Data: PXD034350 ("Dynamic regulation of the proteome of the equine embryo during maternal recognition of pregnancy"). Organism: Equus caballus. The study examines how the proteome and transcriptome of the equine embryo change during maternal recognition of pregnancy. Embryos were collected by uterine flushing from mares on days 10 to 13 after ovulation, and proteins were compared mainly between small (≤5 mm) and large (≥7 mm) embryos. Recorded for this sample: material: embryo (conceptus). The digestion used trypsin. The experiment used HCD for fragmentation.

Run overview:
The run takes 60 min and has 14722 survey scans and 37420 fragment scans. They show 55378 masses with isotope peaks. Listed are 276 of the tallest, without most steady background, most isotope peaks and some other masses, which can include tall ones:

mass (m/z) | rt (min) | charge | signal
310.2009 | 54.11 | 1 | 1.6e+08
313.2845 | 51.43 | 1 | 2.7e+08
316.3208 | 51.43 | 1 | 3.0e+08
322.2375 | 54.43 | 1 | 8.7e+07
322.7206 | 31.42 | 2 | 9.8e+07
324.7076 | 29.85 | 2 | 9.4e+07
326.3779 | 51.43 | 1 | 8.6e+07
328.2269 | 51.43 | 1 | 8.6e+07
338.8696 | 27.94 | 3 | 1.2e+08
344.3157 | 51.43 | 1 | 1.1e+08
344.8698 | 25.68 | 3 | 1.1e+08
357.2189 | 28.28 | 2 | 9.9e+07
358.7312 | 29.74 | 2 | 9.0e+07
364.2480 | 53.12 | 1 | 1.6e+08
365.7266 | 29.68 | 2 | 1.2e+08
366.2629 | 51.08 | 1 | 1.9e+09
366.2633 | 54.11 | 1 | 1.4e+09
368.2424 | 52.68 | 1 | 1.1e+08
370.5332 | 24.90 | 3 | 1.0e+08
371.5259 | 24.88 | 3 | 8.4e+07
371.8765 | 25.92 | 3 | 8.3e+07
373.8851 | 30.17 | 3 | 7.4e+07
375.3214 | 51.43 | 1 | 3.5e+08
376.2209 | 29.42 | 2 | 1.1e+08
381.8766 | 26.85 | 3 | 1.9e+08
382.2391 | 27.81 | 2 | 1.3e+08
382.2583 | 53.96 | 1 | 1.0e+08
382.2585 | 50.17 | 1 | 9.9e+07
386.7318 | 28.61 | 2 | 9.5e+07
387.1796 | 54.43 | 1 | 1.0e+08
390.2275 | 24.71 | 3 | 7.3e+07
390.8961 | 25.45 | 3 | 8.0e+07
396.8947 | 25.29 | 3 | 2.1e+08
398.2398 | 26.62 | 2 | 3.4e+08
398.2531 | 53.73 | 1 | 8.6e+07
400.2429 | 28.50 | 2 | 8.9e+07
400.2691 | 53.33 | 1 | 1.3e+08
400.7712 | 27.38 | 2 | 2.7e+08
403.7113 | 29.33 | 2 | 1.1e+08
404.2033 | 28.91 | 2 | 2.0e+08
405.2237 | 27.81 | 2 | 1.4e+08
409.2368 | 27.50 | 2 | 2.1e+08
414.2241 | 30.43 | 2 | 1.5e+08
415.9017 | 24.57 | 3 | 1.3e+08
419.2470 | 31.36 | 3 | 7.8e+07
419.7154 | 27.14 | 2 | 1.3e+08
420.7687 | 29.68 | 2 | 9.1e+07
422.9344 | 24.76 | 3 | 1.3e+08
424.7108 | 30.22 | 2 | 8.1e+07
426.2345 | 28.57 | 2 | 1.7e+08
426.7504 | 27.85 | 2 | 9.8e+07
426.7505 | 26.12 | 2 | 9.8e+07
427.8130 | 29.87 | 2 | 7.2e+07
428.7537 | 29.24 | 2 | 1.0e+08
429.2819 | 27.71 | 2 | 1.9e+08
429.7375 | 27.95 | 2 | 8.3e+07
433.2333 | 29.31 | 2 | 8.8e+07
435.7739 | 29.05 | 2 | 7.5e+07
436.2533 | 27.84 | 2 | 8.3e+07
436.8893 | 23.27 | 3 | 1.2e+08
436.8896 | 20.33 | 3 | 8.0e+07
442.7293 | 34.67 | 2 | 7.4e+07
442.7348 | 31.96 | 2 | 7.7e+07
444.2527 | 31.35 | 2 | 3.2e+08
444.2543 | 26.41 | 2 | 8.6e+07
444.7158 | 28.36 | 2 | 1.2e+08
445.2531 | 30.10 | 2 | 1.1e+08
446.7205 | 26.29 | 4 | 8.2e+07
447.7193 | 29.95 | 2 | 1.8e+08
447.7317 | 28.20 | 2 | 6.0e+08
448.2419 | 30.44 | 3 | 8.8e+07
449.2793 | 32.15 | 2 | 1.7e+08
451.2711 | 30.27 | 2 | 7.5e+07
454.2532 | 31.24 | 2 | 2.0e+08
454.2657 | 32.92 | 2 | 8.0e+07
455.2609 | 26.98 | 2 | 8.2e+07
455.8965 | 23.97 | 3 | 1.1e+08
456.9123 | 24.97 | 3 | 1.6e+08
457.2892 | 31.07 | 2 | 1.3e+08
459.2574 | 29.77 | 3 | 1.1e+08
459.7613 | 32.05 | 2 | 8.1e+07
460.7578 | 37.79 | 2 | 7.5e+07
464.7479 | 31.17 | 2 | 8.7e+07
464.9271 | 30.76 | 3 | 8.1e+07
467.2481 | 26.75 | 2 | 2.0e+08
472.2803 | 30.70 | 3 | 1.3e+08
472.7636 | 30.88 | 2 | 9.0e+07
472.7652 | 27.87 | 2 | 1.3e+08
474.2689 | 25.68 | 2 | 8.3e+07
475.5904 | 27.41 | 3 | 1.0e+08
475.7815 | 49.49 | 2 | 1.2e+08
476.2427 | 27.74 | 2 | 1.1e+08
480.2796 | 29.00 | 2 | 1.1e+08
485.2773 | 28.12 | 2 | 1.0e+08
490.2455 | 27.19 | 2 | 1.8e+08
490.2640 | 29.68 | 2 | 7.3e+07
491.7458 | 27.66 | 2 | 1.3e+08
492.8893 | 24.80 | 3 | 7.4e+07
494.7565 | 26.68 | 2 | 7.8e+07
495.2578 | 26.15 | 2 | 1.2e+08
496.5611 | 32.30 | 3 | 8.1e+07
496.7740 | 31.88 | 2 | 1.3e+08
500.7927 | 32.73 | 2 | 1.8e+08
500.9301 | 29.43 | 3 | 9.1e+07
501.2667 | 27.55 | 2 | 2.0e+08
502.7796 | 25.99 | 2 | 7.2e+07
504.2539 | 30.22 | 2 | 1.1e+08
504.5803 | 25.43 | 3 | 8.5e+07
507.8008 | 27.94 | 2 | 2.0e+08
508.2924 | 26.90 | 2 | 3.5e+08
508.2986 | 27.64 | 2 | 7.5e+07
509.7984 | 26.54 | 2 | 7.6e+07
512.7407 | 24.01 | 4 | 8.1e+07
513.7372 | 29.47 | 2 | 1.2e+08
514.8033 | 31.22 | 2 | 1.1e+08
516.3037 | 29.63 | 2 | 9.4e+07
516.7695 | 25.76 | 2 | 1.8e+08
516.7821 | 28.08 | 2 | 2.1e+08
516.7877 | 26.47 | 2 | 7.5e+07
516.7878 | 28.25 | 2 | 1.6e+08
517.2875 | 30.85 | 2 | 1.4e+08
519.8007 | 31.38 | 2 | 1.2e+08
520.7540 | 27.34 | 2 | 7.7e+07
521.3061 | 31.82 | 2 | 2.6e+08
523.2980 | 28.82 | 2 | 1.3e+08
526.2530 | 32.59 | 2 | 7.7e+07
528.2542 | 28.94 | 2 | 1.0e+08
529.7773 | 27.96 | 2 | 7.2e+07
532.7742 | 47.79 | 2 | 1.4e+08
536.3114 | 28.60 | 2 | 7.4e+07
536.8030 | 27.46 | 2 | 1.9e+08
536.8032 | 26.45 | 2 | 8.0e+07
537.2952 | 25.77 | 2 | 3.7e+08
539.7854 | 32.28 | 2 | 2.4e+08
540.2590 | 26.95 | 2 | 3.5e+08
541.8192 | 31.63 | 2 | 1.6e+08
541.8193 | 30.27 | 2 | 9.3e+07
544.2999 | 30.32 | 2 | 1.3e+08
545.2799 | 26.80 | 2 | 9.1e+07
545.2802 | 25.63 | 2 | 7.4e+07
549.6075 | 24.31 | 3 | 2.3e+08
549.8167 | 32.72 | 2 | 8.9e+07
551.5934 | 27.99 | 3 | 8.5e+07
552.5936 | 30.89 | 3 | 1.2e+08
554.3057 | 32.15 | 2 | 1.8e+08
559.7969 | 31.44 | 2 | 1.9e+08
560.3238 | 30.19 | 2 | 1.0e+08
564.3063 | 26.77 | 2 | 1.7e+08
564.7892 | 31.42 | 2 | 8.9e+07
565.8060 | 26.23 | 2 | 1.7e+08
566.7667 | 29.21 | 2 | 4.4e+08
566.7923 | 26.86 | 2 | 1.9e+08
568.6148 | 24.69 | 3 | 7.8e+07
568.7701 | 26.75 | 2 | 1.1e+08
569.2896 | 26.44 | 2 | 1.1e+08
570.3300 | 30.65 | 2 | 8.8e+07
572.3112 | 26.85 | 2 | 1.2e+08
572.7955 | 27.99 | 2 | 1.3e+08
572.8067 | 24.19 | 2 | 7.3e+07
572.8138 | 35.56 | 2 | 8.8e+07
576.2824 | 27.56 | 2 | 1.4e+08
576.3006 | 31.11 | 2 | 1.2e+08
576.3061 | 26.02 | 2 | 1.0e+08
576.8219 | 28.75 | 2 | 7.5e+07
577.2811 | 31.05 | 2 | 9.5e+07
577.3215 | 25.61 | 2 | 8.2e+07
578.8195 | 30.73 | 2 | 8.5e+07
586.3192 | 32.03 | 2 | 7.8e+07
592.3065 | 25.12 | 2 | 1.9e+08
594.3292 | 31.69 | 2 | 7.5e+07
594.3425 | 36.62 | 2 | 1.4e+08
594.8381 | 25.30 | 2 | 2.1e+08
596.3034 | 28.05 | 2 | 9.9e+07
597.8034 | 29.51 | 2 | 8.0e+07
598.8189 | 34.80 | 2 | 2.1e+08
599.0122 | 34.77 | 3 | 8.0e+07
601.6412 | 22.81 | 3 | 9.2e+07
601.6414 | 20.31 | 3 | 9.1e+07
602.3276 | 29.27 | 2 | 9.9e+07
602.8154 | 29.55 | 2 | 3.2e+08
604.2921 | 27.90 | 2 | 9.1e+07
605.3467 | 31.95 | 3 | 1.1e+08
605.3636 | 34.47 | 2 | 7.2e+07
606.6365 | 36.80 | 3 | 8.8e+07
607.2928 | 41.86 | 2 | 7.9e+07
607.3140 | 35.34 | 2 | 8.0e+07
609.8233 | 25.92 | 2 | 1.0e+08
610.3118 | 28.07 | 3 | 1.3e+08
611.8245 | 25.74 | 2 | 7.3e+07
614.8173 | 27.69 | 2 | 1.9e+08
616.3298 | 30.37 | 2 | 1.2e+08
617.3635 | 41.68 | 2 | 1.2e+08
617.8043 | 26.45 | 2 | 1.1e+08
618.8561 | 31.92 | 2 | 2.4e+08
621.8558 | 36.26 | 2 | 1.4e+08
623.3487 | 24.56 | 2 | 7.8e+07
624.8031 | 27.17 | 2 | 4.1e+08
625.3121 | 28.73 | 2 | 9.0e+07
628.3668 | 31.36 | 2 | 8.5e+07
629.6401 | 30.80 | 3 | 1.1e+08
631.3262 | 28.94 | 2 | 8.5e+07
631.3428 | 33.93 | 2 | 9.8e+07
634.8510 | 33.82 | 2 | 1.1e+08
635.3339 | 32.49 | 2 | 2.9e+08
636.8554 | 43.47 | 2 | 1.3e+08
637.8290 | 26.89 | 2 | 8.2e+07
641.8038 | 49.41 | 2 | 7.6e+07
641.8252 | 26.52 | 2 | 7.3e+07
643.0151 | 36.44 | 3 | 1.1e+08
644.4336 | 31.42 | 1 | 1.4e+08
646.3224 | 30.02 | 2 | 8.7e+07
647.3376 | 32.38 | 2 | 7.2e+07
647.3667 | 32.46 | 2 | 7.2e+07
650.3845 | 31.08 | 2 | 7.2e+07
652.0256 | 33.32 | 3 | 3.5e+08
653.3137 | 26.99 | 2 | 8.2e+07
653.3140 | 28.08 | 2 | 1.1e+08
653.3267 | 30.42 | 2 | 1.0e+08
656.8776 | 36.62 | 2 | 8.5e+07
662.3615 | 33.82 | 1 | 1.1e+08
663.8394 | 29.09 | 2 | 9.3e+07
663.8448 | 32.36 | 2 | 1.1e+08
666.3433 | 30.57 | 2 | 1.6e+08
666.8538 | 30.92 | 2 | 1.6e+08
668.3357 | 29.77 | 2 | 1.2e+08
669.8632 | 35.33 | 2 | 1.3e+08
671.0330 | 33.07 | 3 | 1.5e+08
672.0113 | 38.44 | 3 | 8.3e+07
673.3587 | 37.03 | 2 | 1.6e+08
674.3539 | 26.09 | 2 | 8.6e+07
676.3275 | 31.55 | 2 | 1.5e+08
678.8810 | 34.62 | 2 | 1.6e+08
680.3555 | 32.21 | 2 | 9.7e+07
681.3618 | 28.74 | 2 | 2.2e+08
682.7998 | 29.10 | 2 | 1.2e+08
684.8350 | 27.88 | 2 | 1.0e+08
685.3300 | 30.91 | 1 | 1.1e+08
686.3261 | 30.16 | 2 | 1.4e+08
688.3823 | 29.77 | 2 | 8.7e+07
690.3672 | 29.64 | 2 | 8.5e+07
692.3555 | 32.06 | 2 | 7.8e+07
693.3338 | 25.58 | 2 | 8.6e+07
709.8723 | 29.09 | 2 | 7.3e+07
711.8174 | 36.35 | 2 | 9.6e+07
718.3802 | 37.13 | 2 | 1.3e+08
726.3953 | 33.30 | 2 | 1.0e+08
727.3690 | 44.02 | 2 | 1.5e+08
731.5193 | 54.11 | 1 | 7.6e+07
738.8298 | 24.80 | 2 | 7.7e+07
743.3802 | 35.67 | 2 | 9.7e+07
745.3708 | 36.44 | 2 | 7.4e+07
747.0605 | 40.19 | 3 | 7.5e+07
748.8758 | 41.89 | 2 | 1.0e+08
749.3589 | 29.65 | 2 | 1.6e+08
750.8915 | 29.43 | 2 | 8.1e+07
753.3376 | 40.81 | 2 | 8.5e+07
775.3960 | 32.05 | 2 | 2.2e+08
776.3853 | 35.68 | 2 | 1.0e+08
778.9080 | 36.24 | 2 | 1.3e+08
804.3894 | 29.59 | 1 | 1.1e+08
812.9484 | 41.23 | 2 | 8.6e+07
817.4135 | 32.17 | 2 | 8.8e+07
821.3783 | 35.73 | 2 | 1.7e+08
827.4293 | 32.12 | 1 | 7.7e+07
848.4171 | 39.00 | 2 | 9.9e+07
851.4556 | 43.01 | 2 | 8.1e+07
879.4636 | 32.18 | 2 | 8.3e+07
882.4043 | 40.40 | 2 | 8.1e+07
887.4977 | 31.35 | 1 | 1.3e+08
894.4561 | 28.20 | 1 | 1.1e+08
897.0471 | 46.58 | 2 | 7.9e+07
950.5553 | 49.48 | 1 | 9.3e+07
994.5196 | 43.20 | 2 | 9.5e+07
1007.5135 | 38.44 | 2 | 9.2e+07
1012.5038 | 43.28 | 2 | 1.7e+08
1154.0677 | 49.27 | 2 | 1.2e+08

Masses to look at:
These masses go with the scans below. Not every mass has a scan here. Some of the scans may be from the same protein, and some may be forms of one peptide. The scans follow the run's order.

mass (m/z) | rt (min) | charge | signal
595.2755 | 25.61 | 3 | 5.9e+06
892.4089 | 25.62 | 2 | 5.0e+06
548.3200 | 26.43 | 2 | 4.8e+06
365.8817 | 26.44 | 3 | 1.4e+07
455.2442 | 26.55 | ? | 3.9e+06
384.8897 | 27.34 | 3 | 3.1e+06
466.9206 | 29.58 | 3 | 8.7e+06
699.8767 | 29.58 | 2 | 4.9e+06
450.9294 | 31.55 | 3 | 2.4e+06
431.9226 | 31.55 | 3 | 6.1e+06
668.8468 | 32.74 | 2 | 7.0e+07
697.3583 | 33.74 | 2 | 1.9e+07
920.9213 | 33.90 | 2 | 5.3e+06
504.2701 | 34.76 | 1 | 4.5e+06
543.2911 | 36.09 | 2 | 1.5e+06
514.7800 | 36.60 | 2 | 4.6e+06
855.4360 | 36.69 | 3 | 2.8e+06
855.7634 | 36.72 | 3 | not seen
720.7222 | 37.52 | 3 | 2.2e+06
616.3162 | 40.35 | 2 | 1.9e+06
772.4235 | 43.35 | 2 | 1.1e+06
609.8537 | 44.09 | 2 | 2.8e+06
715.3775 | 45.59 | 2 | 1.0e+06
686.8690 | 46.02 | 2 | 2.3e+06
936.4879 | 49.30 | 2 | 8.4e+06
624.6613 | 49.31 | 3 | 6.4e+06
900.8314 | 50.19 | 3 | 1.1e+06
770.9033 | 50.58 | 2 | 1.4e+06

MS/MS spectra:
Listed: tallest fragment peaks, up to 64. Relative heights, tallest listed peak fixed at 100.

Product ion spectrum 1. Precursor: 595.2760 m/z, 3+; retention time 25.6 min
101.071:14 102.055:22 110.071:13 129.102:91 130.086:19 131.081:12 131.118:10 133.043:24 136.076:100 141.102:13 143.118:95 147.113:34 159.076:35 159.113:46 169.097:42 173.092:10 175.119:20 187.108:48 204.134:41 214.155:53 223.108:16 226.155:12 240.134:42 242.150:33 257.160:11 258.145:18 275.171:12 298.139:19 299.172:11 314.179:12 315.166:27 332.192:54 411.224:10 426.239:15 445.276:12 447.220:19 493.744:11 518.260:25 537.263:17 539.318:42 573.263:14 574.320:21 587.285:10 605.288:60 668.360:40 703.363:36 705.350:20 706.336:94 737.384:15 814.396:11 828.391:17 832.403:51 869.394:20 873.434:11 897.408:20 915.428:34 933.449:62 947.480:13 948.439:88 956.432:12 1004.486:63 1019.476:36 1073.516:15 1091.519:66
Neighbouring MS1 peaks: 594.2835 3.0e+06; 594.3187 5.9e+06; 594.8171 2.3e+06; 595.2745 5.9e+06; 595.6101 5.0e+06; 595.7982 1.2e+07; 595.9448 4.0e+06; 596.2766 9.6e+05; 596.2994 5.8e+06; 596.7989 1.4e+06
Fragment ions: 147.113 [y1] | 275.171 [y2] | 332.192 [y3] | 447.220 [y4] | 518.260 [y5] | 605.288 [y6] | 706.336 [y7] | 869.394 [y8] | 956.432 [y9] | 226.155 [b2] | 426.239 [b4] | 539.318 [b5] | 668.360 [b6] | 828.391 [b7] | 915.428 [b8] | 129.102 [y1-18] | 130.086 [y1-17] | 257.160 [y2-18] | 258.145 [y2-17] | 315.166 [y3-17] | 169.097 [b3-18^2] | 897.408 [b8-18] | 298.139 [internal-PEA] | 411.224 [internal-PEAI] | 101.071 [imm Q] | 102.055 [imm E] | 133.043 [imm C(cam)] | 136.076 [imm Y]
Proposed peptide: KPEAIEC(+57.02)SYTSADGQK
Confidence: 0.99
Protein: 7-dehydrocholesterol reductase (DHCR7, F6TQP5)

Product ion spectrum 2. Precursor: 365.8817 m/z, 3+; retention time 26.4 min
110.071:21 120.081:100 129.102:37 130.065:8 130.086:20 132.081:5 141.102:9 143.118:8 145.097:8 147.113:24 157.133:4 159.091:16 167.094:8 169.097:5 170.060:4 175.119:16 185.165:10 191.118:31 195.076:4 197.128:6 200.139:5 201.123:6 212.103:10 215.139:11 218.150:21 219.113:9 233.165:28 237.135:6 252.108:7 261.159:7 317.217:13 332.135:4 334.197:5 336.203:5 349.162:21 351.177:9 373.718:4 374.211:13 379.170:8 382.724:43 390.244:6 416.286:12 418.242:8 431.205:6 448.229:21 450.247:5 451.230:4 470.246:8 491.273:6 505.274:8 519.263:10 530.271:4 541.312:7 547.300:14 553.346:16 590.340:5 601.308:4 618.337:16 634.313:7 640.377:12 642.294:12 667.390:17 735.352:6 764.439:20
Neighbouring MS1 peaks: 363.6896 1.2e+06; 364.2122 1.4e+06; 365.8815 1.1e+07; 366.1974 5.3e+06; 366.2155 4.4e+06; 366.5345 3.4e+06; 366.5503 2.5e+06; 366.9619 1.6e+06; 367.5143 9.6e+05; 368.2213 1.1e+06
Fragment ions: 147.113 [y1] | 218.150 [y2] | 317.217 [y3] | 416.286 [y4] | 553.346 [y5] | 667.390 [y6] | 334.197 [y6^2] | 764.439 [y7] | 382.724 [y7^2] | 418.242 [y8^2] | 261.159 [b2] | 129.102 [y1-18] | 130.086 [y1-17] | 200.139 [y2-18] | 201.123 [y2-17] | 374.211 [y7-17^2] | 233.165 [a2] | 141.102 [internal-AP-28] | 169.097 [internal-AP] | 191.118 [internal-FA-28] | 212.103 [internal-PN] | 219.113 [internal-FA] | 237.135 [internal-HV] | 252.108 [internal-NH] | 336.203 [internal-HVV] | 349.162 [internal-PNH] | 351.177 [internal-NHV] | 448.229 [internal-PNHV] | 450.247 [internal-NHVV] | 547.300 [internal-PNHVV] | 618.337 [internal-PNHVVA] | 110.071 [imm H] | 120.081 [imm F]
Proposed peptide: IFAPNHVVAK
Confidence: 0.99
Protein: Ribosomal protein L18a (RPL18A, F7CVP9)

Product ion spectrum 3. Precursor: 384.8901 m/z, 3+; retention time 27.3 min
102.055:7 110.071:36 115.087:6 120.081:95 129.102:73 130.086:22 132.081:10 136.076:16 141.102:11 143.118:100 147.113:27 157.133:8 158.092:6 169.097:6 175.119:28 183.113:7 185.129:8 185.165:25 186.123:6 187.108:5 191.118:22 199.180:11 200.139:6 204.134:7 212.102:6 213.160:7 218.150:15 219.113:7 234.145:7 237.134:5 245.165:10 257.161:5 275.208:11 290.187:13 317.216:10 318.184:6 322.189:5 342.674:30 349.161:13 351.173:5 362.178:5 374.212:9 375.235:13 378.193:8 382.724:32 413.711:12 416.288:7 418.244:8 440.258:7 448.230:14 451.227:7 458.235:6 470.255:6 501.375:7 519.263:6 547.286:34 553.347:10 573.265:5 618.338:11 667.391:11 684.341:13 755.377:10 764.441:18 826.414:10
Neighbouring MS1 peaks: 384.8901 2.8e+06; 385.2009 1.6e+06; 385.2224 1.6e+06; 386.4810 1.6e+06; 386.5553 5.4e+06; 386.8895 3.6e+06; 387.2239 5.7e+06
Against scan 2, the neutral mass is about 57.03 Da heavier. The peaks in common include that scan's y2, y3, y4, y5, y6, y7, y7^2 and y8^2. Shifted by that mass: scan 2's b2 to 318.184.
Fragment ions: 147.113 [y1] | 218.150 [y2] | 317.216 [y3] | 416.288 [y4] | 553.347 [y5] | 667.391 [y6] | 764.441 [y7] | 382.724 [y7^2] | 418.244 [y8^2] | 318.184 [b2] | 129.102 [y1-18] | 130.086 [y1-17] | 200.139 [y2-18] | 374.212 [y7-17^2] | 143.118 [a1] | 290.187 [a2] | 141.102 [internal-AP-28] | 169.097 [internal-AP] | 191.118 [internal-FA-28] | 212.102 [internal-PN] | 219.113 [internal-FA] | 237.134 [internal-HV] | 349.161 [internal-PNH] | 448.230 [internal-PNHV] | 618.338 [internal-PNHVVA] | 110.071 [imm H] | 120.081 [imm F]
Proposed peptide: (+57.02)-IFAPNHVVAK
Confidence: 0.70
Other candidates: something else, probability 0.30
Protein: Ribosomal protein L18a (RPL18A, F7CVP9), if the peptide is right

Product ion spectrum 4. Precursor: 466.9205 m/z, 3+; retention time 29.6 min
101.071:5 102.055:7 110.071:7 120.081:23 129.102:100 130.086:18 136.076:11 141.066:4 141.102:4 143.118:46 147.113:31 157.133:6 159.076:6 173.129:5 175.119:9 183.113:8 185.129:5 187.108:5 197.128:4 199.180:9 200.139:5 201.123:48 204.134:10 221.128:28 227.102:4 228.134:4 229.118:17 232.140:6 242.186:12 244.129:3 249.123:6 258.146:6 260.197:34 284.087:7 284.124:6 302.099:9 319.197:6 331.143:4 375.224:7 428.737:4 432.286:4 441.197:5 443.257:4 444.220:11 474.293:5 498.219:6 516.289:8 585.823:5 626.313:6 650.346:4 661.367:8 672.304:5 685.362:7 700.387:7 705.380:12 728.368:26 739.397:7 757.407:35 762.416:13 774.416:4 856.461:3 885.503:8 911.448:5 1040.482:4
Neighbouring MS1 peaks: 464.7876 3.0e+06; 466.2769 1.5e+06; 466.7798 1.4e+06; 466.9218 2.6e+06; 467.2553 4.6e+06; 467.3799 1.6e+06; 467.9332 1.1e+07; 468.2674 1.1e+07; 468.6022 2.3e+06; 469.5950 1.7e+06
Fragment ions: 147.113 [y1] | 260.197 [y2] | 375.224 [y3] | 474.293 [y4] | 700.387 [y6] | 757.407 [y7] | 885.503 [y8] | 443.257 [y8^2] | 585.823 [y11^2] | 650.346 [y12^2] | 229.118 [b2] | 129.102 [y1-18] | 130.086 [y1-17] | 242.186 [y2-18] | 739.397 [y7-18] | 201.123 [a2] | 258.146 [a3] | 284.087 [internal-EGD-18] | 284.124 [internal-GPE] | 302.099 [internal-EGD] | 441.197 [internal-PEVD] | 102.055 [imm E]
Proposed peptide: VEGDLKGPEVDLK
Confidence: 0.50
Other candidates: VEGDLKGPEVDIK, probability 0.50
The I/L forms fit the peaks equally well.
Protein: AHNAK nucleoprotein (AHNAK, A0A3Q2HJF2)

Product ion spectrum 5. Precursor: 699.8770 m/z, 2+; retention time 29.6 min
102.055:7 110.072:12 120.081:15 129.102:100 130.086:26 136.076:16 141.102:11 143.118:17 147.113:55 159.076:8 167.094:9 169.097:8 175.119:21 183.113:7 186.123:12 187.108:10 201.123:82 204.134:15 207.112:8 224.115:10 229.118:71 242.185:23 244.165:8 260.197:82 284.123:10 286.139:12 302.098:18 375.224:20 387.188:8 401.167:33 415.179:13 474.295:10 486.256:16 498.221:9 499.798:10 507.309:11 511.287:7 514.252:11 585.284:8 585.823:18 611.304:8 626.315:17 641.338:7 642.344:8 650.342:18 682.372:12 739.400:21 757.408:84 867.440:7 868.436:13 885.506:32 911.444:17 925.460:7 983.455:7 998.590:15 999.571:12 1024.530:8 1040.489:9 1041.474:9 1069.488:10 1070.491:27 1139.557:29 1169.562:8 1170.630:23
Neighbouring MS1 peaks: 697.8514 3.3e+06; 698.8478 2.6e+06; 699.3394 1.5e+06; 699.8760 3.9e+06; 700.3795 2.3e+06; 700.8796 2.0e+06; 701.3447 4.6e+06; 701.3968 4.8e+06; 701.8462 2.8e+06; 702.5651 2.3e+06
Fragment ions: 147.113 [y1] | 260.197 [y2] | 375.224 [y3] | 474.295 [y4] | 757.408 [y7] | 885.506 [y8] | 998.590 [y9] | 499.798 [y9^2] | 1170.630 [y11] | 585.823 [y11^2] | 650.342 [y12^2] | 229.118 [b2] | 286.139 [b3] | 401.167 [b4] | 514.252 [b5] | 642.344 [b6] | 925.460 [b9] | 1024.530 [b10] | 1139.557 [b11] | 129.102 [y1-18] | 130.086 [y1-17] | 242.185 [y2-18] | 682.372 [y6-18] | 739.400 [y7-18] | 641.338 [y12-18^2] | 201.123 [a2] | 486.256 [a5] | 186.123 [internal-KG] | 284.123 [internal-GPE] | 302.098 [internal-EGD] | 415.179 [internal-EGDL] | 102.055 [imm E]
Proposed peptide: VEGDLKGPEVDLK
Confidence: 0.50
Other candidates: VEGDLKGPEVDIK, probability 0.50
The I/L forms fit the peaks equally well.
Protein: AHNAK nucleoprotein (AHNAK, A0A3Q2HJF2)

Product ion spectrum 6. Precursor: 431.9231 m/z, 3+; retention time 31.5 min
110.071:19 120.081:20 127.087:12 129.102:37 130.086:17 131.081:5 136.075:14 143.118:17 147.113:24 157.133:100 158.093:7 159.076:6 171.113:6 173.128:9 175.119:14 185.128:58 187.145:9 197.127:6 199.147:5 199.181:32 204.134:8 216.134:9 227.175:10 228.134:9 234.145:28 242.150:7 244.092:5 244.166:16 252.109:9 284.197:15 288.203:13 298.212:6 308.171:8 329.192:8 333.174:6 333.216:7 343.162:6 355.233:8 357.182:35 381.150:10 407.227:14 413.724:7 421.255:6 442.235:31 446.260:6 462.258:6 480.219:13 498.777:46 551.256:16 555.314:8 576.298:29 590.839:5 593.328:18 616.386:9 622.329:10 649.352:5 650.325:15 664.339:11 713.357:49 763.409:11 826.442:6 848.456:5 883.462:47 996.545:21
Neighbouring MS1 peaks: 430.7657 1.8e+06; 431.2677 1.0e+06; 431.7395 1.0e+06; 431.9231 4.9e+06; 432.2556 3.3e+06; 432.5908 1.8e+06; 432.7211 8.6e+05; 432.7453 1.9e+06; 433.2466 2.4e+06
Fragment ions: 147.113 [y1] | 234.145 [y2] | 333.216 [y3] | 462.258 [y4] | 576.298 [y5] | 713.357 [y6] | 357.182 [y6^2] | 826.442 [y7] | 413.724 [y7^2] | 883.462 [y8] | 442.235 [y8^2] | 996.545 [y9] | 498.777 [y9^2] | 555.314 [y10^2] | 590.839 [y11^2] | 185.128 [b2] | 298.212 [b3] | 129.102 [y1-18] | 130.086 [y1-17] | 216.134 [y2-18] | 157.133 [a2] | 143.118 [internal-LG-28] | 171.113 [internal-LG] | 199.181 [internal-IL-28] | 227.175 [internal-IL] | 244.092 [internal-NE] | 252.109 [internal-HN] | 284.197 [internal-ILG] | 308.171 [internal-GIH] | 343.162 [internal-NEV] | 355.233 [internal-AILG] | 381.150 [internal-HNE] | 421.255 [internal-LGIH] | 480.219 [internal-HNEV] | 110.071 [imm H]
Proposed peptide: LAILGIHNEVSK
Confidence: 0.99
Protein: F-actin cross-linking protein (ACTN1, A0A5F5PNM3)

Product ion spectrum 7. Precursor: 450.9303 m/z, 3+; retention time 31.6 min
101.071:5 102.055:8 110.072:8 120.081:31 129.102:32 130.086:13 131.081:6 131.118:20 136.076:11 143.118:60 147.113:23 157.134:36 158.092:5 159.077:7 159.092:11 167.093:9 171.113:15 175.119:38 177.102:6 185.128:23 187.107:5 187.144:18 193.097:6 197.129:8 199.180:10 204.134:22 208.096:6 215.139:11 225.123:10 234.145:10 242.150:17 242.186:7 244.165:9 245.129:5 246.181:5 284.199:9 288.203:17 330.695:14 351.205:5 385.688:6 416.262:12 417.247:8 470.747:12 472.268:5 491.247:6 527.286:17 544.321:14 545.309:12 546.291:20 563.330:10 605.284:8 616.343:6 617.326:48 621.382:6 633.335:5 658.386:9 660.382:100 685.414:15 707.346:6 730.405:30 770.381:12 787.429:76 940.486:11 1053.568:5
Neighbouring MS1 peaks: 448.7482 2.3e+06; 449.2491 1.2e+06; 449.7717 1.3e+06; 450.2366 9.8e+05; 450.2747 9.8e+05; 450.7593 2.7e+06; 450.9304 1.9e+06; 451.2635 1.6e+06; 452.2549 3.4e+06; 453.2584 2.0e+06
Fragment ions: 147.113 [y1] | 234.145 [y2] | 770.381 [y6] | 385.688 [y6^2] | 940.486 [y8] | 470.747 [y8^2] | 1053.568 [y9] | 527.286 [y9^2] | 185.128 [b2] | 129.102 [y1-18] | 130.086 [y1-17] | 157.134 [a2] | 102.055 [imm E] | 110.072 [imm H]
Proposed peptide: LAILGIH(+57.02)NEVSK
Confidence: 0.45
Other candidates: LAILGIHNE(+57.02)VSK, probability 0.30; something else, probability 0.25
The fragments leave the site open.
Protein: F-actin cross-linking protein (ACTN1, A0A5F5PNM3), if the peptide is right

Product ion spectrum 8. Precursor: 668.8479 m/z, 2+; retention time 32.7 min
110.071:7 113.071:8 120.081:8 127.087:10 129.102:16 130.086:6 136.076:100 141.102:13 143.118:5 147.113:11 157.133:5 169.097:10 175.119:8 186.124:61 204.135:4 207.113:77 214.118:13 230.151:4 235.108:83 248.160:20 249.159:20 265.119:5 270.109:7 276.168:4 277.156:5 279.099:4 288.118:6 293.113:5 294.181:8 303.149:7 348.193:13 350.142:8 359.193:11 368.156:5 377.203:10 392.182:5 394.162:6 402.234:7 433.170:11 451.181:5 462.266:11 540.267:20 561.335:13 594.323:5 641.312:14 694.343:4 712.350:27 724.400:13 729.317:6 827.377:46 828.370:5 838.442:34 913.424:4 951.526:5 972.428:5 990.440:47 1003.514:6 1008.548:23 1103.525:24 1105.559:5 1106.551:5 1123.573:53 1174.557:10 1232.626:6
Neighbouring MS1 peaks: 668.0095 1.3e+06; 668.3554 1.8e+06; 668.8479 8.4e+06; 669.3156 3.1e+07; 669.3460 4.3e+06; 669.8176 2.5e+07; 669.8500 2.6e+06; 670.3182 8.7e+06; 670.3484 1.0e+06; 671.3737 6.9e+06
Fragment ions: 175.119 [y1] | 276.168 [y2] | 462.266 [y4] | 561.335 [y5] | 724.400 [y6] | 838.442 [y7] | 951.526 [y8] | 1008.548 [y9] | 1123.573 [y10] | 214.118 [b2] | 1105.559 [y10-18] | 1106.551 [y10-17] | 368.156 [b4-18] | 186.124 [a2] | 136.076 [imm Y]
Proposed peptide: NVDGINYVSVTR
Confidence: 0.99
Protein: Cathepsin Z (CTSZ, A0A9L0SA27)
Likely interfering peptide: YALYDATYETK (2+), giving 147.113 [y1] | 235.108 [b2] | 248.160 [y2] | 348.193 [b3] | 377.203 [y3] | 540.267 [y4] | 641.312 [y5] | 712.350 [y6] | 827.377 [y7] | 990.440 [y8] | 1103.525 [y9] | 1174.557 [y10]

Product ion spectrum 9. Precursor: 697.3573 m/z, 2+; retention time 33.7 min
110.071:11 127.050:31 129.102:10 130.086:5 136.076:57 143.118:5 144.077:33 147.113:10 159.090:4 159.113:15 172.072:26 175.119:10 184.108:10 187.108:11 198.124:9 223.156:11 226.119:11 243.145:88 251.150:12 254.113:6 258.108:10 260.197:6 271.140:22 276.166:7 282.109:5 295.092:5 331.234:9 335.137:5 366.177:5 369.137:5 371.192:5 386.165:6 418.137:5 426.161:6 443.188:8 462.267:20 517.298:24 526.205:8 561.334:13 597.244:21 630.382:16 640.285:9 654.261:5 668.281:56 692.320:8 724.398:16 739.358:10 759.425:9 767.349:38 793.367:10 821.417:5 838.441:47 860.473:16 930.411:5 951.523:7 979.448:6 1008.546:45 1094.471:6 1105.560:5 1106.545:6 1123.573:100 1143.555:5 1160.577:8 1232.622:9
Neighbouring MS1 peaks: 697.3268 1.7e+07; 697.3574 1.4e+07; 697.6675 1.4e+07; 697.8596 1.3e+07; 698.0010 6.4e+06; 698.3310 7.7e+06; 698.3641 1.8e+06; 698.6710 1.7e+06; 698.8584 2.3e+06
Relative to scan 8, this peptide measures about 57.02 Da heavier. Recurring here: scan 8's y2, y4, y5, y6, y7, y8, y9 and y10. Moved by the same mass: scan 8's b2 to 271.140.
Fragment ions: 175.119 [y1] | 276.166 [y2] | 462.267 [y4] | 561.334 [y5] | 724.398 [y6] | 838.441 [y7] | 951.523 [y8] | 1008.546 [y9] | 1123.573 [y10] | 172.072 [b1] | 271.140 [b2] | 386.165 [b3] | 443.188 [b4] | 821.417 [y7-17] | 1105.560 [y10-18] | 1106.545 [y10-17] | 254.113 [b2-17] | 369.137 [b3-17] | 426.161 [b4-17] | 144.077 [a1] | 243.145 [a2] | 159.113 [internal-VS-28] | 187.108 [internal-VS] | 136.076 [imm Y]
Proposed peptide: (+57.02)-NVDGINYVSVTR
Confidence: 0.65
Other candidates: something else, probability 0.35
Protein: Cathepsin Z (CTSZ, A0A9L0SA27), if the peptide is right

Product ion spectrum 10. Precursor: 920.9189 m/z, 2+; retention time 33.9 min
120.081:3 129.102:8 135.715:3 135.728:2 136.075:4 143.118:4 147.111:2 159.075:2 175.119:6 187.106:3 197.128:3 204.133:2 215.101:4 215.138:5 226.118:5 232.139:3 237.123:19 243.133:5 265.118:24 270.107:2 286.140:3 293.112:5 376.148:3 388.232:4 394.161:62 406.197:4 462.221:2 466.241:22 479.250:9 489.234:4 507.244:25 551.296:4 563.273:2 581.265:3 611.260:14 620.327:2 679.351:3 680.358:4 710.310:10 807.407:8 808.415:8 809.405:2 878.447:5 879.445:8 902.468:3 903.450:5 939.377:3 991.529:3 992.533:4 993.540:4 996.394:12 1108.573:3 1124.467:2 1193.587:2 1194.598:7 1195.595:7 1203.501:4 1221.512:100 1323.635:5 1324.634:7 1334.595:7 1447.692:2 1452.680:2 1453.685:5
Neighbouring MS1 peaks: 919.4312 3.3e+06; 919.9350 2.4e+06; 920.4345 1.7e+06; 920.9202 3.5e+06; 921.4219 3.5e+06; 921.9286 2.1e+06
Fragment ions: 175.119 [y1] | 466.241 [y4] | 581.265 [y5] | 710.310 [y6] | 939.377 [y9] | 996.394 [y10] | 1124.467 [y11] | 1221.512 [y12] | 611.260 [y12^2] | 1334.595 [y13] | 1447.692 [y14] | 265.118 [b2] | 394.161 [b3] | 507.244 [b4] | 620.327 [b5] | 902.468 [b8] | 1203.501 [y12-18] | 376.148 [b3-18] | 489.234 [b4-18] | 237.123 [a2] | 479.250 [a4] | 215.138 [internal-EI-28] | 226.118 [internal-PQ] | 243.133 [internal-EI] | 293.112 [internal-YE] | 406.197 [internal-YEI] | 136.075 [imm Y]
Proposed peptide: TYEIIPQGGGDEDGYAR
Confidence: 0.99
Protein: Polypeptide N-acetylgalactosaminyltransferase (GALNT7, A0A9L0TI41)

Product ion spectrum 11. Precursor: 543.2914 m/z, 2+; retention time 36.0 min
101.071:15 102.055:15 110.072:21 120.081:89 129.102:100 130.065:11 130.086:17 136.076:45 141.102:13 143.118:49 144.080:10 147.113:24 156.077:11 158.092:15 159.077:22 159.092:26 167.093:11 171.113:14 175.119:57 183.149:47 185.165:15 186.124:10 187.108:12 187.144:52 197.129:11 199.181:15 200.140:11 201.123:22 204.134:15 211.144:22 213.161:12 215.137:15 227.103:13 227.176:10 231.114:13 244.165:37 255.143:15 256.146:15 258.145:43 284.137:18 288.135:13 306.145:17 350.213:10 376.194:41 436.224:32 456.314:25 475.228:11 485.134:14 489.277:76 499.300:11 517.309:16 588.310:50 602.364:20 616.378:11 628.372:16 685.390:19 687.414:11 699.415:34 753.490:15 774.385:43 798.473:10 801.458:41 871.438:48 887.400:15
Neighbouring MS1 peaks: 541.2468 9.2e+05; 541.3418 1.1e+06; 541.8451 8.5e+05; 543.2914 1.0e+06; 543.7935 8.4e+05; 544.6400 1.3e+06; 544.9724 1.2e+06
Fragment ions: 175.119 [y1] | 475.228 [y3] | 588.310 [y4] | 774.385 [y5] | 871.438 [y6] | 436.224 [y6^2] | 215.137 [b2] | 158.092 [y1-17] | 197.129 [b2-18] | 187.144 [a2] | 159.092 [imm W]
Proposed peptide: TIPWLE(+57.02)NR
Confidence: 0.75
Other candidates: something else, probability 0.25
Protein: F-actin cross-linking protein (ACTN1, A0A5F5PNM3), if the peptide is right

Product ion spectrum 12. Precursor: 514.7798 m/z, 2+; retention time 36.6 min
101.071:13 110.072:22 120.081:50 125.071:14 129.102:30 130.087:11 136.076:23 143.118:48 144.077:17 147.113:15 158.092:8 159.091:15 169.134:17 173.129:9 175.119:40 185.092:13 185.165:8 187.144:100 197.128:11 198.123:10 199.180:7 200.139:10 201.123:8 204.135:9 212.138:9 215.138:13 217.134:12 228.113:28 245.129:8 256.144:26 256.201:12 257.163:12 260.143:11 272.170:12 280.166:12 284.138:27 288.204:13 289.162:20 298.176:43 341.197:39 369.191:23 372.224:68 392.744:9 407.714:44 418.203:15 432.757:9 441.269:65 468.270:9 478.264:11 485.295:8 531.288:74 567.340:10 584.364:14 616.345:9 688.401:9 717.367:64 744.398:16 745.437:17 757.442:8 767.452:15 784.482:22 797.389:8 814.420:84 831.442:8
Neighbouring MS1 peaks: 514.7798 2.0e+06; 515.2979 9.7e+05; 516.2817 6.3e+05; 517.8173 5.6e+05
Fragment ions: 175.119 [y1] | 289.162 [y2] | 418.203 [y3] | 531.288 [y4] | 717.367 [y5] | 814.420 [y6] | 407.714 [y6^2] | 215.138 [b2] | 158.092 [y1-17] | 797.389 [y6-17] | 197.128 [b2-18] | 187.144 [a2] | 159.091 [imm W]
Proposed peptide: TIPWLENR
Confidence: 0.99
Protein: F-actin cross-linking protein (ACTN1, A0A5F5PNM3)

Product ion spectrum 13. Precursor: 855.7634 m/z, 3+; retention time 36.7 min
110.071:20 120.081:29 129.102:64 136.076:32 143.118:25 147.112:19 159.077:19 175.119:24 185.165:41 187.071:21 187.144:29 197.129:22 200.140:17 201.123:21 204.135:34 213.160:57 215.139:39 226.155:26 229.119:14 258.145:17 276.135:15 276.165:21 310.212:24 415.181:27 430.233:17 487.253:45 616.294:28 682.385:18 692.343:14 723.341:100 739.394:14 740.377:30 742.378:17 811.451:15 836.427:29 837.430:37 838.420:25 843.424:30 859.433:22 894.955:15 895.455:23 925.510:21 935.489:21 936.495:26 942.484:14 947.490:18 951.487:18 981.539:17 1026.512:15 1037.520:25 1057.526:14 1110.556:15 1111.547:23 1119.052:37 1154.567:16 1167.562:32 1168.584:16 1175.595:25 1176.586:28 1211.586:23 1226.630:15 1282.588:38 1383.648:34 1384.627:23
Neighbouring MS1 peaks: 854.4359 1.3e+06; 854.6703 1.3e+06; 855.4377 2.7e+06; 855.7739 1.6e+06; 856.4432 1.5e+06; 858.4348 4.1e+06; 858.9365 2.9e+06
Fragment ions: none
Proposed peptide: no reliable match

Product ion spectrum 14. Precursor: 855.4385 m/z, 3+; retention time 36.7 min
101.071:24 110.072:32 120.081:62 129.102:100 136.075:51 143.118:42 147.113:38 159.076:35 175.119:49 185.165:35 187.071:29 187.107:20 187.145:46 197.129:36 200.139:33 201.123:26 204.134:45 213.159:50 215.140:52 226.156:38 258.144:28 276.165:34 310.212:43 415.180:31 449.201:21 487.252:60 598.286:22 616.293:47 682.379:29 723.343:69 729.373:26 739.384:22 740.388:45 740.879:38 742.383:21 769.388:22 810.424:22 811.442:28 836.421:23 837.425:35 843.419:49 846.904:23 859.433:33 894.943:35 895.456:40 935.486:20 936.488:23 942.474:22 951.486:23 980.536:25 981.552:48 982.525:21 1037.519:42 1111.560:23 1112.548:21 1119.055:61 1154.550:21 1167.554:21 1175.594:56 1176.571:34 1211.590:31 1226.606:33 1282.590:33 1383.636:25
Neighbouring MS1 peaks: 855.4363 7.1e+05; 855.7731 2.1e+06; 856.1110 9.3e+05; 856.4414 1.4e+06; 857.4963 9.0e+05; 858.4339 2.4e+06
Fragment ions: 147.113 [y1] | 487.252 [y5] | 616.293 [y6] | 729.373 [y7] | 843.419 [y8] | 942.474 [y9] | 1154.550 [y11] | 187.071 [b2] | 415.180 [b4] | 1111.560 [b11] | 129.102 [y1-18] | 200.139 [y2-18] | 201.123 [y2-17] | 598.286 [y6-18] | 159.076 [a2]
Proposed peptide: ADIDISGPKVDINAPDVNIEGPDAK at M+1
Confidence: 0.90
Protein: AHNAK nucleoprotein (AHNAK, A0A3Q2HJF2)

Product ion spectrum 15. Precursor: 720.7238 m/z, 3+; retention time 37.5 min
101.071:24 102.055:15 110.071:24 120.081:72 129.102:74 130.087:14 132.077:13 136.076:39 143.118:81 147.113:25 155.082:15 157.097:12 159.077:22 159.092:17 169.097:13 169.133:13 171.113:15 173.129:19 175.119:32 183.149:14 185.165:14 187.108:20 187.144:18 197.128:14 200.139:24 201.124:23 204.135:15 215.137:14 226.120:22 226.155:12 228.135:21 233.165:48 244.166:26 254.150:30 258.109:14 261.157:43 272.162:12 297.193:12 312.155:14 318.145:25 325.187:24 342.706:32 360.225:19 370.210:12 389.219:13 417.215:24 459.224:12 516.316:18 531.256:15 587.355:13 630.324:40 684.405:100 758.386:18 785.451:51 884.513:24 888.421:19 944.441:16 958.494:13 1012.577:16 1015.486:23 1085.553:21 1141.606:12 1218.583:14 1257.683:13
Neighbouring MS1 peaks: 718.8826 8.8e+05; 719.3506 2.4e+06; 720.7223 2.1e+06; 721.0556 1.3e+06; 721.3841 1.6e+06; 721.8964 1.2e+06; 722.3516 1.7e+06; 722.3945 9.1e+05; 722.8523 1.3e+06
Fragment ions: 147.113 [y1] | 360.225 [y3] | 516.316 [y5] | 587.355 [y6] | 684.405 [y7] | 342.706 [y7^2] | 785.451 [y8] | 884.513 [y9] | 1012.577 [y11] | 1141.606 [y12] | 261.157 [b2] | 129.102 [y1-18] | 130.087 [y1-17] | 233.165 [a2] | 226.120 [internal-PAG] | 228.135 [internal-GAV] | 254.150 [internal-AVT-18] | 258.109 [internal-EGA] | 272.162 [internal-AVT] | 318.145 [internal-PGY] | 325.187 [internal-PAGV] | 370.210 [internal-GVVN] | 417.215 [internal-PGYV] | 531.256 [internal-PGYVGG] | 101.071 [imm Q] | 102.055 [imm E] | 120.081 [imm F] | 136.076 [imm Y]
Proposed peptide: FLPGYVGGVQEGAVTPAGVVNK at M+1
Confidence: 0.90
Protein: 7-dehydrocholesterol reductase (DHCR7, F6TQP5)

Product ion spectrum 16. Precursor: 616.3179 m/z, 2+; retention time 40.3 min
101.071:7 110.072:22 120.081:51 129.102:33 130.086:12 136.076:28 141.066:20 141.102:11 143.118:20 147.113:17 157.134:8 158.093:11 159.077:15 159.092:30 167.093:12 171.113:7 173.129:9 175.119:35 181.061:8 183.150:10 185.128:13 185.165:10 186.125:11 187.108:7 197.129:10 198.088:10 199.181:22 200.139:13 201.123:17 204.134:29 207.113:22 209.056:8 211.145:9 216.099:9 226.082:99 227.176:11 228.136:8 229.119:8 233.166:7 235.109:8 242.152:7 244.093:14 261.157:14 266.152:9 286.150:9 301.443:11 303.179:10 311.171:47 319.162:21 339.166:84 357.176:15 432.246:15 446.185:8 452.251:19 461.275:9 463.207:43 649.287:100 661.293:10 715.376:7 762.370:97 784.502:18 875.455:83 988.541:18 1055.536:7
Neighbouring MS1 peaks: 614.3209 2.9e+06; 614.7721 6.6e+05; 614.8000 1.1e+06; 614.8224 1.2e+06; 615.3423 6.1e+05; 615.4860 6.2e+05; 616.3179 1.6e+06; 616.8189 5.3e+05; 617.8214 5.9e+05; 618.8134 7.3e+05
Fragment ions: 175.119 [y1] | 303.179 [y2] | 463.207 [y3] | 649.287 [y4] | 762.370 [y5] | 875.455 [y6] | 988.541 [y7] | 244.093 [b2] | 357.176 [b3] | 158.093 [y1-17] | 286.150 [y2-17] | 446.185 [y3-17] | 226.082 [b2-18] | 339.166 [b3-18] | 452.251 [b4-18] | 159.077 [a1] | 216.099 [a2] | 143.118 [internal-GL-28] | 171.113 [internal-GL] | 199.181 [internal-LL-28] | 227.176 [internal-LL] | 101.071 [imm Q] | 159.092 [imm W]
Proposed peptide: E(+57.02)GLLLWC(+57.02)QR
Confidence: 0.55
Other candidates: (+57.02)-EGLLLWC(+57.02)QR, probability 0.15; something else, probability 0.30
The fragments leave the site open.
Protein: F-actin cross-linking protein (ACTN1, A0A5F5PNM3), if the peptide is right

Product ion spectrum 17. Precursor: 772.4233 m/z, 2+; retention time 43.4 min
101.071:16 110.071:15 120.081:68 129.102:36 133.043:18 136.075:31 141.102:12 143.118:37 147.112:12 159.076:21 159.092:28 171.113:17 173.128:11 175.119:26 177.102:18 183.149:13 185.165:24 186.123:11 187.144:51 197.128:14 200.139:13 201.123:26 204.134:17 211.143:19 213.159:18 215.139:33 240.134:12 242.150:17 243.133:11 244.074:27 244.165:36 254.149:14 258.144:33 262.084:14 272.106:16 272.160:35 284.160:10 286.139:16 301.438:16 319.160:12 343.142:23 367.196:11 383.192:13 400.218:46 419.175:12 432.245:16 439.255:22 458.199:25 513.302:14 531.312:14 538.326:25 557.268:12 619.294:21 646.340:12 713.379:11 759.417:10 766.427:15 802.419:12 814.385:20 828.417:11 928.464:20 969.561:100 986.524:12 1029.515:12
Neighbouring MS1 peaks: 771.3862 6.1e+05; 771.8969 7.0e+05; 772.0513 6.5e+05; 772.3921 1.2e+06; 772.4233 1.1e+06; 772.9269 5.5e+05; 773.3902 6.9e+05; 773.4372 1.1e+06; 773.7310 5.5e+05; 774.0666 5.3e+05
Fragment ions: 147.112 [y1] | 204.134 [y2] | 319.160 [y3] | 432.245 [y4] | 531.312 [y5] | 646.340 [y6] | 759.417 [y7] | 969.561 [y9] | 215.139 [b2] | 129.102 [y1-18] | 186.123 [y2-18] | 713.379 [y13-17^2] | 197.128 [b2-18] | 187.144 [a2] | 286.139 [internal-IN(+0.98)G] | 439.255 [internal-PIID] | 538.326 [internal-PIIDV] | 133.043 [imm C(cam)]
Proposed peptide: TIC(+57.02)TVPIIDVIN(+0.98)GK
Confidence: 0.99
Protein: Polypeptide N-acetylgalactosaminyltransferase (GALNT7, A0A9L0TI41)

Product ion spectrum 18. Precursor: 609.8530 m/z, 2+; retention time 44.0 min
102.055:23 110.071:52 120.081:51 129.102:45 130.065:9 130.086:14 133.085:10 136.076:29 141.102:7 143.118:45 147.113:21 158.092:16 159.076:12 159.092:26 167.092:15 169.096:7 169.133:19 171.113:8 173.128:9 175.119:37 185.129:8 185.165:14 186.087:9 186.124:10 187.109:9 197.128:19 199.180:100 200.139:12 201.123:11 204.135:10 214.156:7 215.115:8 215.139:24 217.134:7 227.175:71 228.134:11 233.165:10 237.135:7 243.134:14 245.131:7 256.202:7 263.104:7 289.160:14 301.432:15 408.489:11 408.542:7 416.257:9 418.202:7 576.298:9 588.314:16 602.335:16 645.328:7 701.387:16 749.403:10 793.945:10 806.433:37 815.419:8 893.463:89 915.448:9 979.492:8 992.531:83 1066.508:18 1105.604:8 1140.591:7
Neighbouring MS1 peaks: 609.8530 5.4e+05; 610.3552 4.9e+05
Fragment ions: 175.119 [y1] | 416.257 [y4] | 602.335 [y5] | 749.403 [y6] | 806.433 [y7] | 893.463 [y8] | 992.531 [y9] | 1105.604 [y10] | 227.175 [b2] | 158.092 [y1-17] | 199.180 [a2] | 143.118 [internal-GL-28] | 169.096 [internal-VS-18] | 171.113 [internal-GL] | 185.129 [internal-LA] | 187.109 [internal-VS] | 120.081 [imm F] | 159.092 [imm W]
Proposed peptide: LLVSGFWGLAR
Confidence: 0.99
Protein: 7-dehydrocholesterol reductase (DHCR7, F6TQP5)

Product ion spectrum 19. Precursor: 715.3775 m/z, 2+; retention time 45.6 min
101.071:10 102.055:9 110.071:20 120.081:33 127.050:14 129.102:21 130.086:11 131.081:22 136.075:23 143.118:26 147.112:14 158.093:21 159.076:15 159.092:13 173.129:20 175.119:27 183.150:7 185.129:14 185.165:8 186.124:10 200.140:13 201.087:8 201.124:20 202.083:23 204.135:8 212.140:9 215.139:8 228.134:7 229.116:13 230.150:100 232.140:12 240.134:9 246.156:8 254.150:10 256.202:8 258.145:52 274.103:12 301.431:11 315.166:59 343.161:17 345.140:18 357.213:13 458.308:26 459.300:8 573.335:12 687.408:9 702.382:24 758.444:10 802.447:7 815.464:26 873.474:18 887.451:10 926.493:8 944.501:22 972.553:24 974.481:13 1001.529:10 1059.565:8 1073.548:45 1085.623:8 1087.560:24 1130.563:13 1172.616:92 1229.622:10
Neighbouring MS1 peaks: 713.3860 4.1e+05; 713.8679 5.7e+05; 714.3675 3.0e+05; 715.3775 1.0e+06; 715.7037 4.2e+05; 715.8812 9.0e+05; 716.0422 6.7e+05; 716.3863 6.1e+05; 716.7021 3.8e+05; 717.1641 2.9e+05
Fragment ions: 175.119 [y1] | 246.156 [y2] | 458.308 [y4] | 573.335 [y5] | 702.382 [y6] | 815.464 [y7] | 944.501 [y8] | 1073.548 [y9] | 1172.616 [y10] | 159.076 [b1] | 258.145 [b2] | 357.213 [b3] | 158.093 [y1-17] | 926.493 [y8-18] | 240.134 [b2-18] | 131.081 [a1] | 230.150 [a2] | 201.124 [internal-VE-28] | 229.116 [internal-VE] | 102.055 [imm E]
Proposed peptide: (+57.02)-TVVEEIEDLVAR
Confidence: 0.80
Other candidates: something else, probability 0.20
Protein: Dolichyl-diphosphooligosaccharide--protein glycosyltransferase subunit 2 (RPN2, A0A3Q2HJG0), if the peptide is right

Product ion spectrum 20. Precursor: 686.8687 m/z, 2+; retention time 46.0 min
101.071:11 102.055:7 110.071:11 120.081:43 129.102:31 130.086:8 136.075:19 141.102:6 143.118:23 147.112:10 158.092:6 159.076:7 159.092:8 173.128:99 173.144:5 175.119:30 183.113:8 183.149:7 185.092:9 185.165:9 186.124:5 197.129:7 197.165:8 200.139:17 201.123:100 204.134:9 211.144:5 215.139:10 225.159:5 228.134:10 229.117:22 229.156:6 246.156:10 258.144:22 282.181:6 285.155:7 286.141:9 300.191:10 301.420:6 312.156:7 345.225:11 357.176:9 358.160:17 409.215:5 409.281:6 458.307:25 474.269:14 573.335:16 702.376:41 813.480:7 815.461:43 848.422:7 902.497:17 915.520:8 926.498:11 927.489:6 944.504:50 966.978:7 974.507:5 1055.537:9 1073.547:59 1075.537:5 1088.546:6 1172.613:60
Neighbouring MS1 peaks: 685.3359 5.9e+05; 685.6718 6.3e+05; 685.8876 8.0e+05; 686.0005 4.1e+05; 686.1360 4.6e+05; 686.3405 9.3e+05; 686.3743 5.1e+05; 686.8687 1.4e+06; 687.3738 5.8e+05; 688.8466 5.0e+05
Fragment ions: 175.119 [y1] | 246.156 [y2] | 345.225 [y3] | 458.307 [y4] | 573.335 [y5] | 702.376 [y6] | 815.461 [y7] | 944.504 [y8] | 1073.547 [y9] | 1172.613 [y10] | 201.123 [b2] | 300.191 [b3] | 158.092 [y1-17] | 926.498 [y8-18] | 1055.537 [y9-18] | 183.113 [b2-18] | 282.181 [b3-18] | 173.128 [a2] | 229.117 [internal-VE] | 358.160 [internal-VEE] | 102.055 [imm E]
Proposed peptide: TVVEEIEDLVAR
Confidence: 0.99
Protein: Dolichyl-diphosphooligosaccharide--protein glycosyltransferase subunit 2 (RPN2, A0A3Q2HJG0)

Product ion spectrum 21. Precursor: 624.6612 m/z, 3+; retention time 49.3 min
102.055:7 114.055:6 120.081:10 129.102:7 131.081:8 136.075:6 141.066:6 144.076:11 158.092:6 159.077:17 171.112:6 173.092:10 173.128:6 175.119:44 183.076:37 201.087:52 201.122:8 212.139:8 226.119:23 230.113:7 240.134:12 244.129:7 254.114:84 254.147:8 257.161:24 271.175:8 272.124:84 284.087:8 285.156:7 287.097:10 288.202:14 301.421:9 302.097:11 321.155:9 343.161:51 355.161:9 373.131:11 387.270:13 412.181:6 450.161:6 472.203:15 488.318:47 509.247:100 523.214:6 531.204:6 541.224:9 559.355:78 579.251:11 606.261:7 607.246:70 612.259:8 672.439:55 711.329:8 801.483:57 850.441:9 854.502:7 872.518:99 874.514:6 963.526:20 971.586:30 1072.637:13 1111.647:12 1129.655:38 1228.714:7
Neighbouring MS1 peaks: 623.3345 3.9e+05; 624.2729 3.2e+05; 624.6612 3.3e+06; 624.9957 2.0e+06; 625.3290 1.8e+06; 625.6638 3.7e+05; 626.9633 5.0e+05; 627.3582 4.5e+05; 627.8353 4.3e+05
Fragment ions: 175.119 [y1] | 288.202 [y2] | 387.270 [y3] | 488.318 [y4] | 559.355 [y5] | 672.439 [y6] | 801.483 [y7] | 872.518 [y8] | 971.586 [y9] | 1072.637 [y10] | 1129.655 [y11] | 1228.714 [y12] | 114.055 [b1] | 201.087 [b2] | 272.124 [b3] | 343.161 [b4] | 472.203 [b5] | 158.092 [y1-17] | 271.175 [y2-17] | 854.502 [y8-18] | 1111.647 [y11-18] | 183.076 [b2-18] | 254.114 [b3-18] | 173.092 [a2] | 244.129 [a3] | 131.081 [internal-SA-28] | 141.066 [internal-SA-18] | 159.077 [internal-SA] | 171.112 [internal-VA] | 173.128 [internal-TV-28] | 201.122 [internal-TV] | 230.113 [internal-SAA] | 284.087 [internal-EGD-18] | 302.097 [internal-EGD] | 102.055 [imm E]
Proposed peptide: (+42.01)-ASAAEGDVGTVAELATVLR
Confidence: 0.99
Protein: Lysophospholipid acyltransferase 5 (LPCAT3, A0A9L0R8S0)

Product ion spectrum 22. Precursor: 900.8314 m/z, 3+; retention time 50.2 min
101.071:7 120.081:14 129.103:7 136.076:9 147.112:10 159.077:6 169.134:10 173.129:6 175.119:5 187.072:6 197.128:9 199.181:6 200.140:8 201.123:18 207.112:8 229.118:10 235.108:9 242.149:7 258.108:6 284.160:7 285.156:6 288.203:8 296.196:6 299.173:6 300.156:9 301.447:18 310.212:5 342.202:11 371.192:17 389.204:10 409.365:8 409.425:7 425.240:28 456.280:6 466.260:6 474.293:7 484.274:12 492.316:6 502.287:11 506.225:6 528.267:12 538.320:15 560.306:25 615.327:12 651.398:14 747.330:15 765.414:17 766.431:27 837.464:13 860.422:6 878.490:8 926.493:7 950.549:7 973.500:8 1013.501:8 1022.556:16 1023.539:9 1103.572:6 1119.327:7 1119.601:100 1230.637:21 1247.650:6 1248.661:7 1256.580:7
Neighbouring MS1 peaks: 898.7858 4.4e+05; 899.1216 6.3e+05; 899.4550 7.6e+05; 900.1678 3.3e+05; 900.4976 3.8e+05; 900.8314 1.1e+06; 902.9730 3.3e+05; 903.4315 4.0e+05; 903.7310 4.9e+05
Fragment ions: none
Proposed peptide: unknown

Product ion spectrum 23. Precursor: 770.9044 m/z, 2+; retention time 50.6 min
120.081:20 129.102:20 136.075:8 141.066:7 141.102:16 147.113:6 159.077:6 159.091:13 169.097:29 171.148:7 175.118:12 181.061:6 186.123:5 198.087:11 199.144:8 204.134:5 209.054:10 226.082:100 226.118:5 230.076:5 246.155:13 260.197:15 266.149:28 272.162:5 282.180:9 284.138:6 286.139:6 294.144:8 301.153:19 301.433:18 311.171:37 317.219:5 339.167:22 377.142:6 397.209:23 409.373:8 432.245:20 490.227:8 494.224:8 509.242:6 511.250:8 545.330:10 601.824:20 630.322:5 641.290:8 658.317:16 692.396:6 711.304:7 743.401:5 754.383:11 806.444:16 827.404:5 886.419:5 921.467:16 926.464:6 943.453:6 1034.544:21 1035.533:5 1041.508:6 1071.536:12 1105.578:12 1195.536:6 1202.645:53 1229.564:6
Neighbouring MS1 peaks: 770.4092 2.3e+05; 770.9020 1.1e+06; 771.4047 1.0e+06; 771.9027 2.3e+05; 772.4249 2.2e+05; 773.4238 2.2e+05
Fragment ions: none
Proposed peptide: not identified

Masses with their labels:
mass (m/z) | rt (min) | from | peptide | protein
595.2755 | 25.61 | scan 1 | KPEAIEC(+57.02)SYTSADGQK | DHCR7
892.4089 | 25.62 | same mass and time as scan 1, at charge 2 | KPEAIEC(+57.02)SYTSADGQK | DHCR7
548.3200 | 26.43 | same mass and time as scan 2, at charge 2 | IFAPNHVVAK | RPL18A
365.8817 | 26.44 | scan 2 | IFAPNHVVAK | RPL18A
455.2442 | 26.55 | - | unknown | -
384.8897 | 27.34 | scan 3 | (+57.02)-IFAPNHVVAK (uncertain) | RPL18A, if the peptide is right
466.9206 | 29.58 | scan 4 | VEGDLKGPEVDLK (I or L uncertain) | AHNAK
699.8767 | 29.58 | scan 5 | VEGDLKGPEVDLK (I or L uncertain) | AHNAK
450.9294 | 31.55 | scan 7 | LAILGIH(+57.02)NEVSK (only a guess) | ACTN1, if the peptide is right
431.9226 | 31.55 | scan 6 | LAILGIHNEVSK | ACTN1
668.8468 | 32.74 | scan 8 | NVDGINYVSVTR | CTSZ
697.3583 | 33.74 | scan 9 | (+57.02)-NVDGINYVSVTR (uncertain) | CTSZ, if the peptide is right
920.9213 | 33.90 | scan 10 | TYEIIPQGGGDEDGYAR | GALNT7
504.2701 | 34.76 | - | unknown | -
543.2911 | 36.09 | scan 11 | TIPWLE(+57.02)NR (uncertain) | ACTN1, if the peptide is right
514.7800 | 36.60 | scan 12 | TIPWLENR | ACTN1
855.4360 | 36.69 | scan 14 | ADIDISGPKVDINAPDVNIEGPDAK at M+1 | AHNAK
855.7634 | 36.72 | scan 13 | unknown | -
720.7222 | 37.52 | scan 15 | FLPGYVGGVQEGAVTPAGVVNK at M+1 | DHCR7
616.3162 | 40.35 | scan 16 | E(+57.02)GLLLWC(+57.02)QR (uncertain) | ACTN1, if the peptide is right
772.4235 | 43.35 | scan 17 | TIC(+57.02)TVPIIDVIN(+0.98)GK | GALNT7
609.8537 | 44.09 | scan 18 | LLVSGFWGLAR | DHCR7
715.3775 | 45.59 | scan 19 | (+57.02)-TVVEEIEDLVAR (uncertain) | RPN2, if the peptide is right
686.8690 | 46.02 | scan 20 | TVVEEIEDLVAR | RPN2
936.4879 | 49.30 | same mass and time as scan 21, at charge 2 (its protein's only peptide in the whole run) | (+42.01)-ASAAEGDVGTVAELATVLR | LPCAT3 (rests on one peptide)
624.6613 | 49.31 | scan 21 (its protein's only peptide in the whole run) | (+42.01)-ASAAEGDVGTVAELATVLR | LPCAT3 (rests on one peptide)
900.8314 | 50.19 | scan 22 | unknown | -
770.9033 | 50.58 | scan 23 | unknown | -

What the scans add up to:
- Scans 1, 15 and 18: 3 peptides of 7-dehydrocholesterol reductase (DHCR7, F6TQP5). These scans cover residues 121-142, 374-389 and 394-404 of its 475 residues.
- Scans 4, 5 and 14: 2 peptides of AHNAK nucleoprotein (AHNAK, A0A3Q2HJF2). These scans cover residues 2849-2861 and 3618-3642 of its 5885 residues.
- Scans 6 and 12: 2 peptides of F-actin cross-linking protein (ACTN1, A0A5F5PNM3). These scans cover residues 270-277 and 543-554 of its 869 residues. Scans 7, 11 and 16 may belong here too.
- Scans 10 and 17: 2 peptides of Polypeptide N-acetylgalactosaminyltransferase (GALNT7, A0A9L0TI41). These scans cover residues 370-400 of its 704 residues.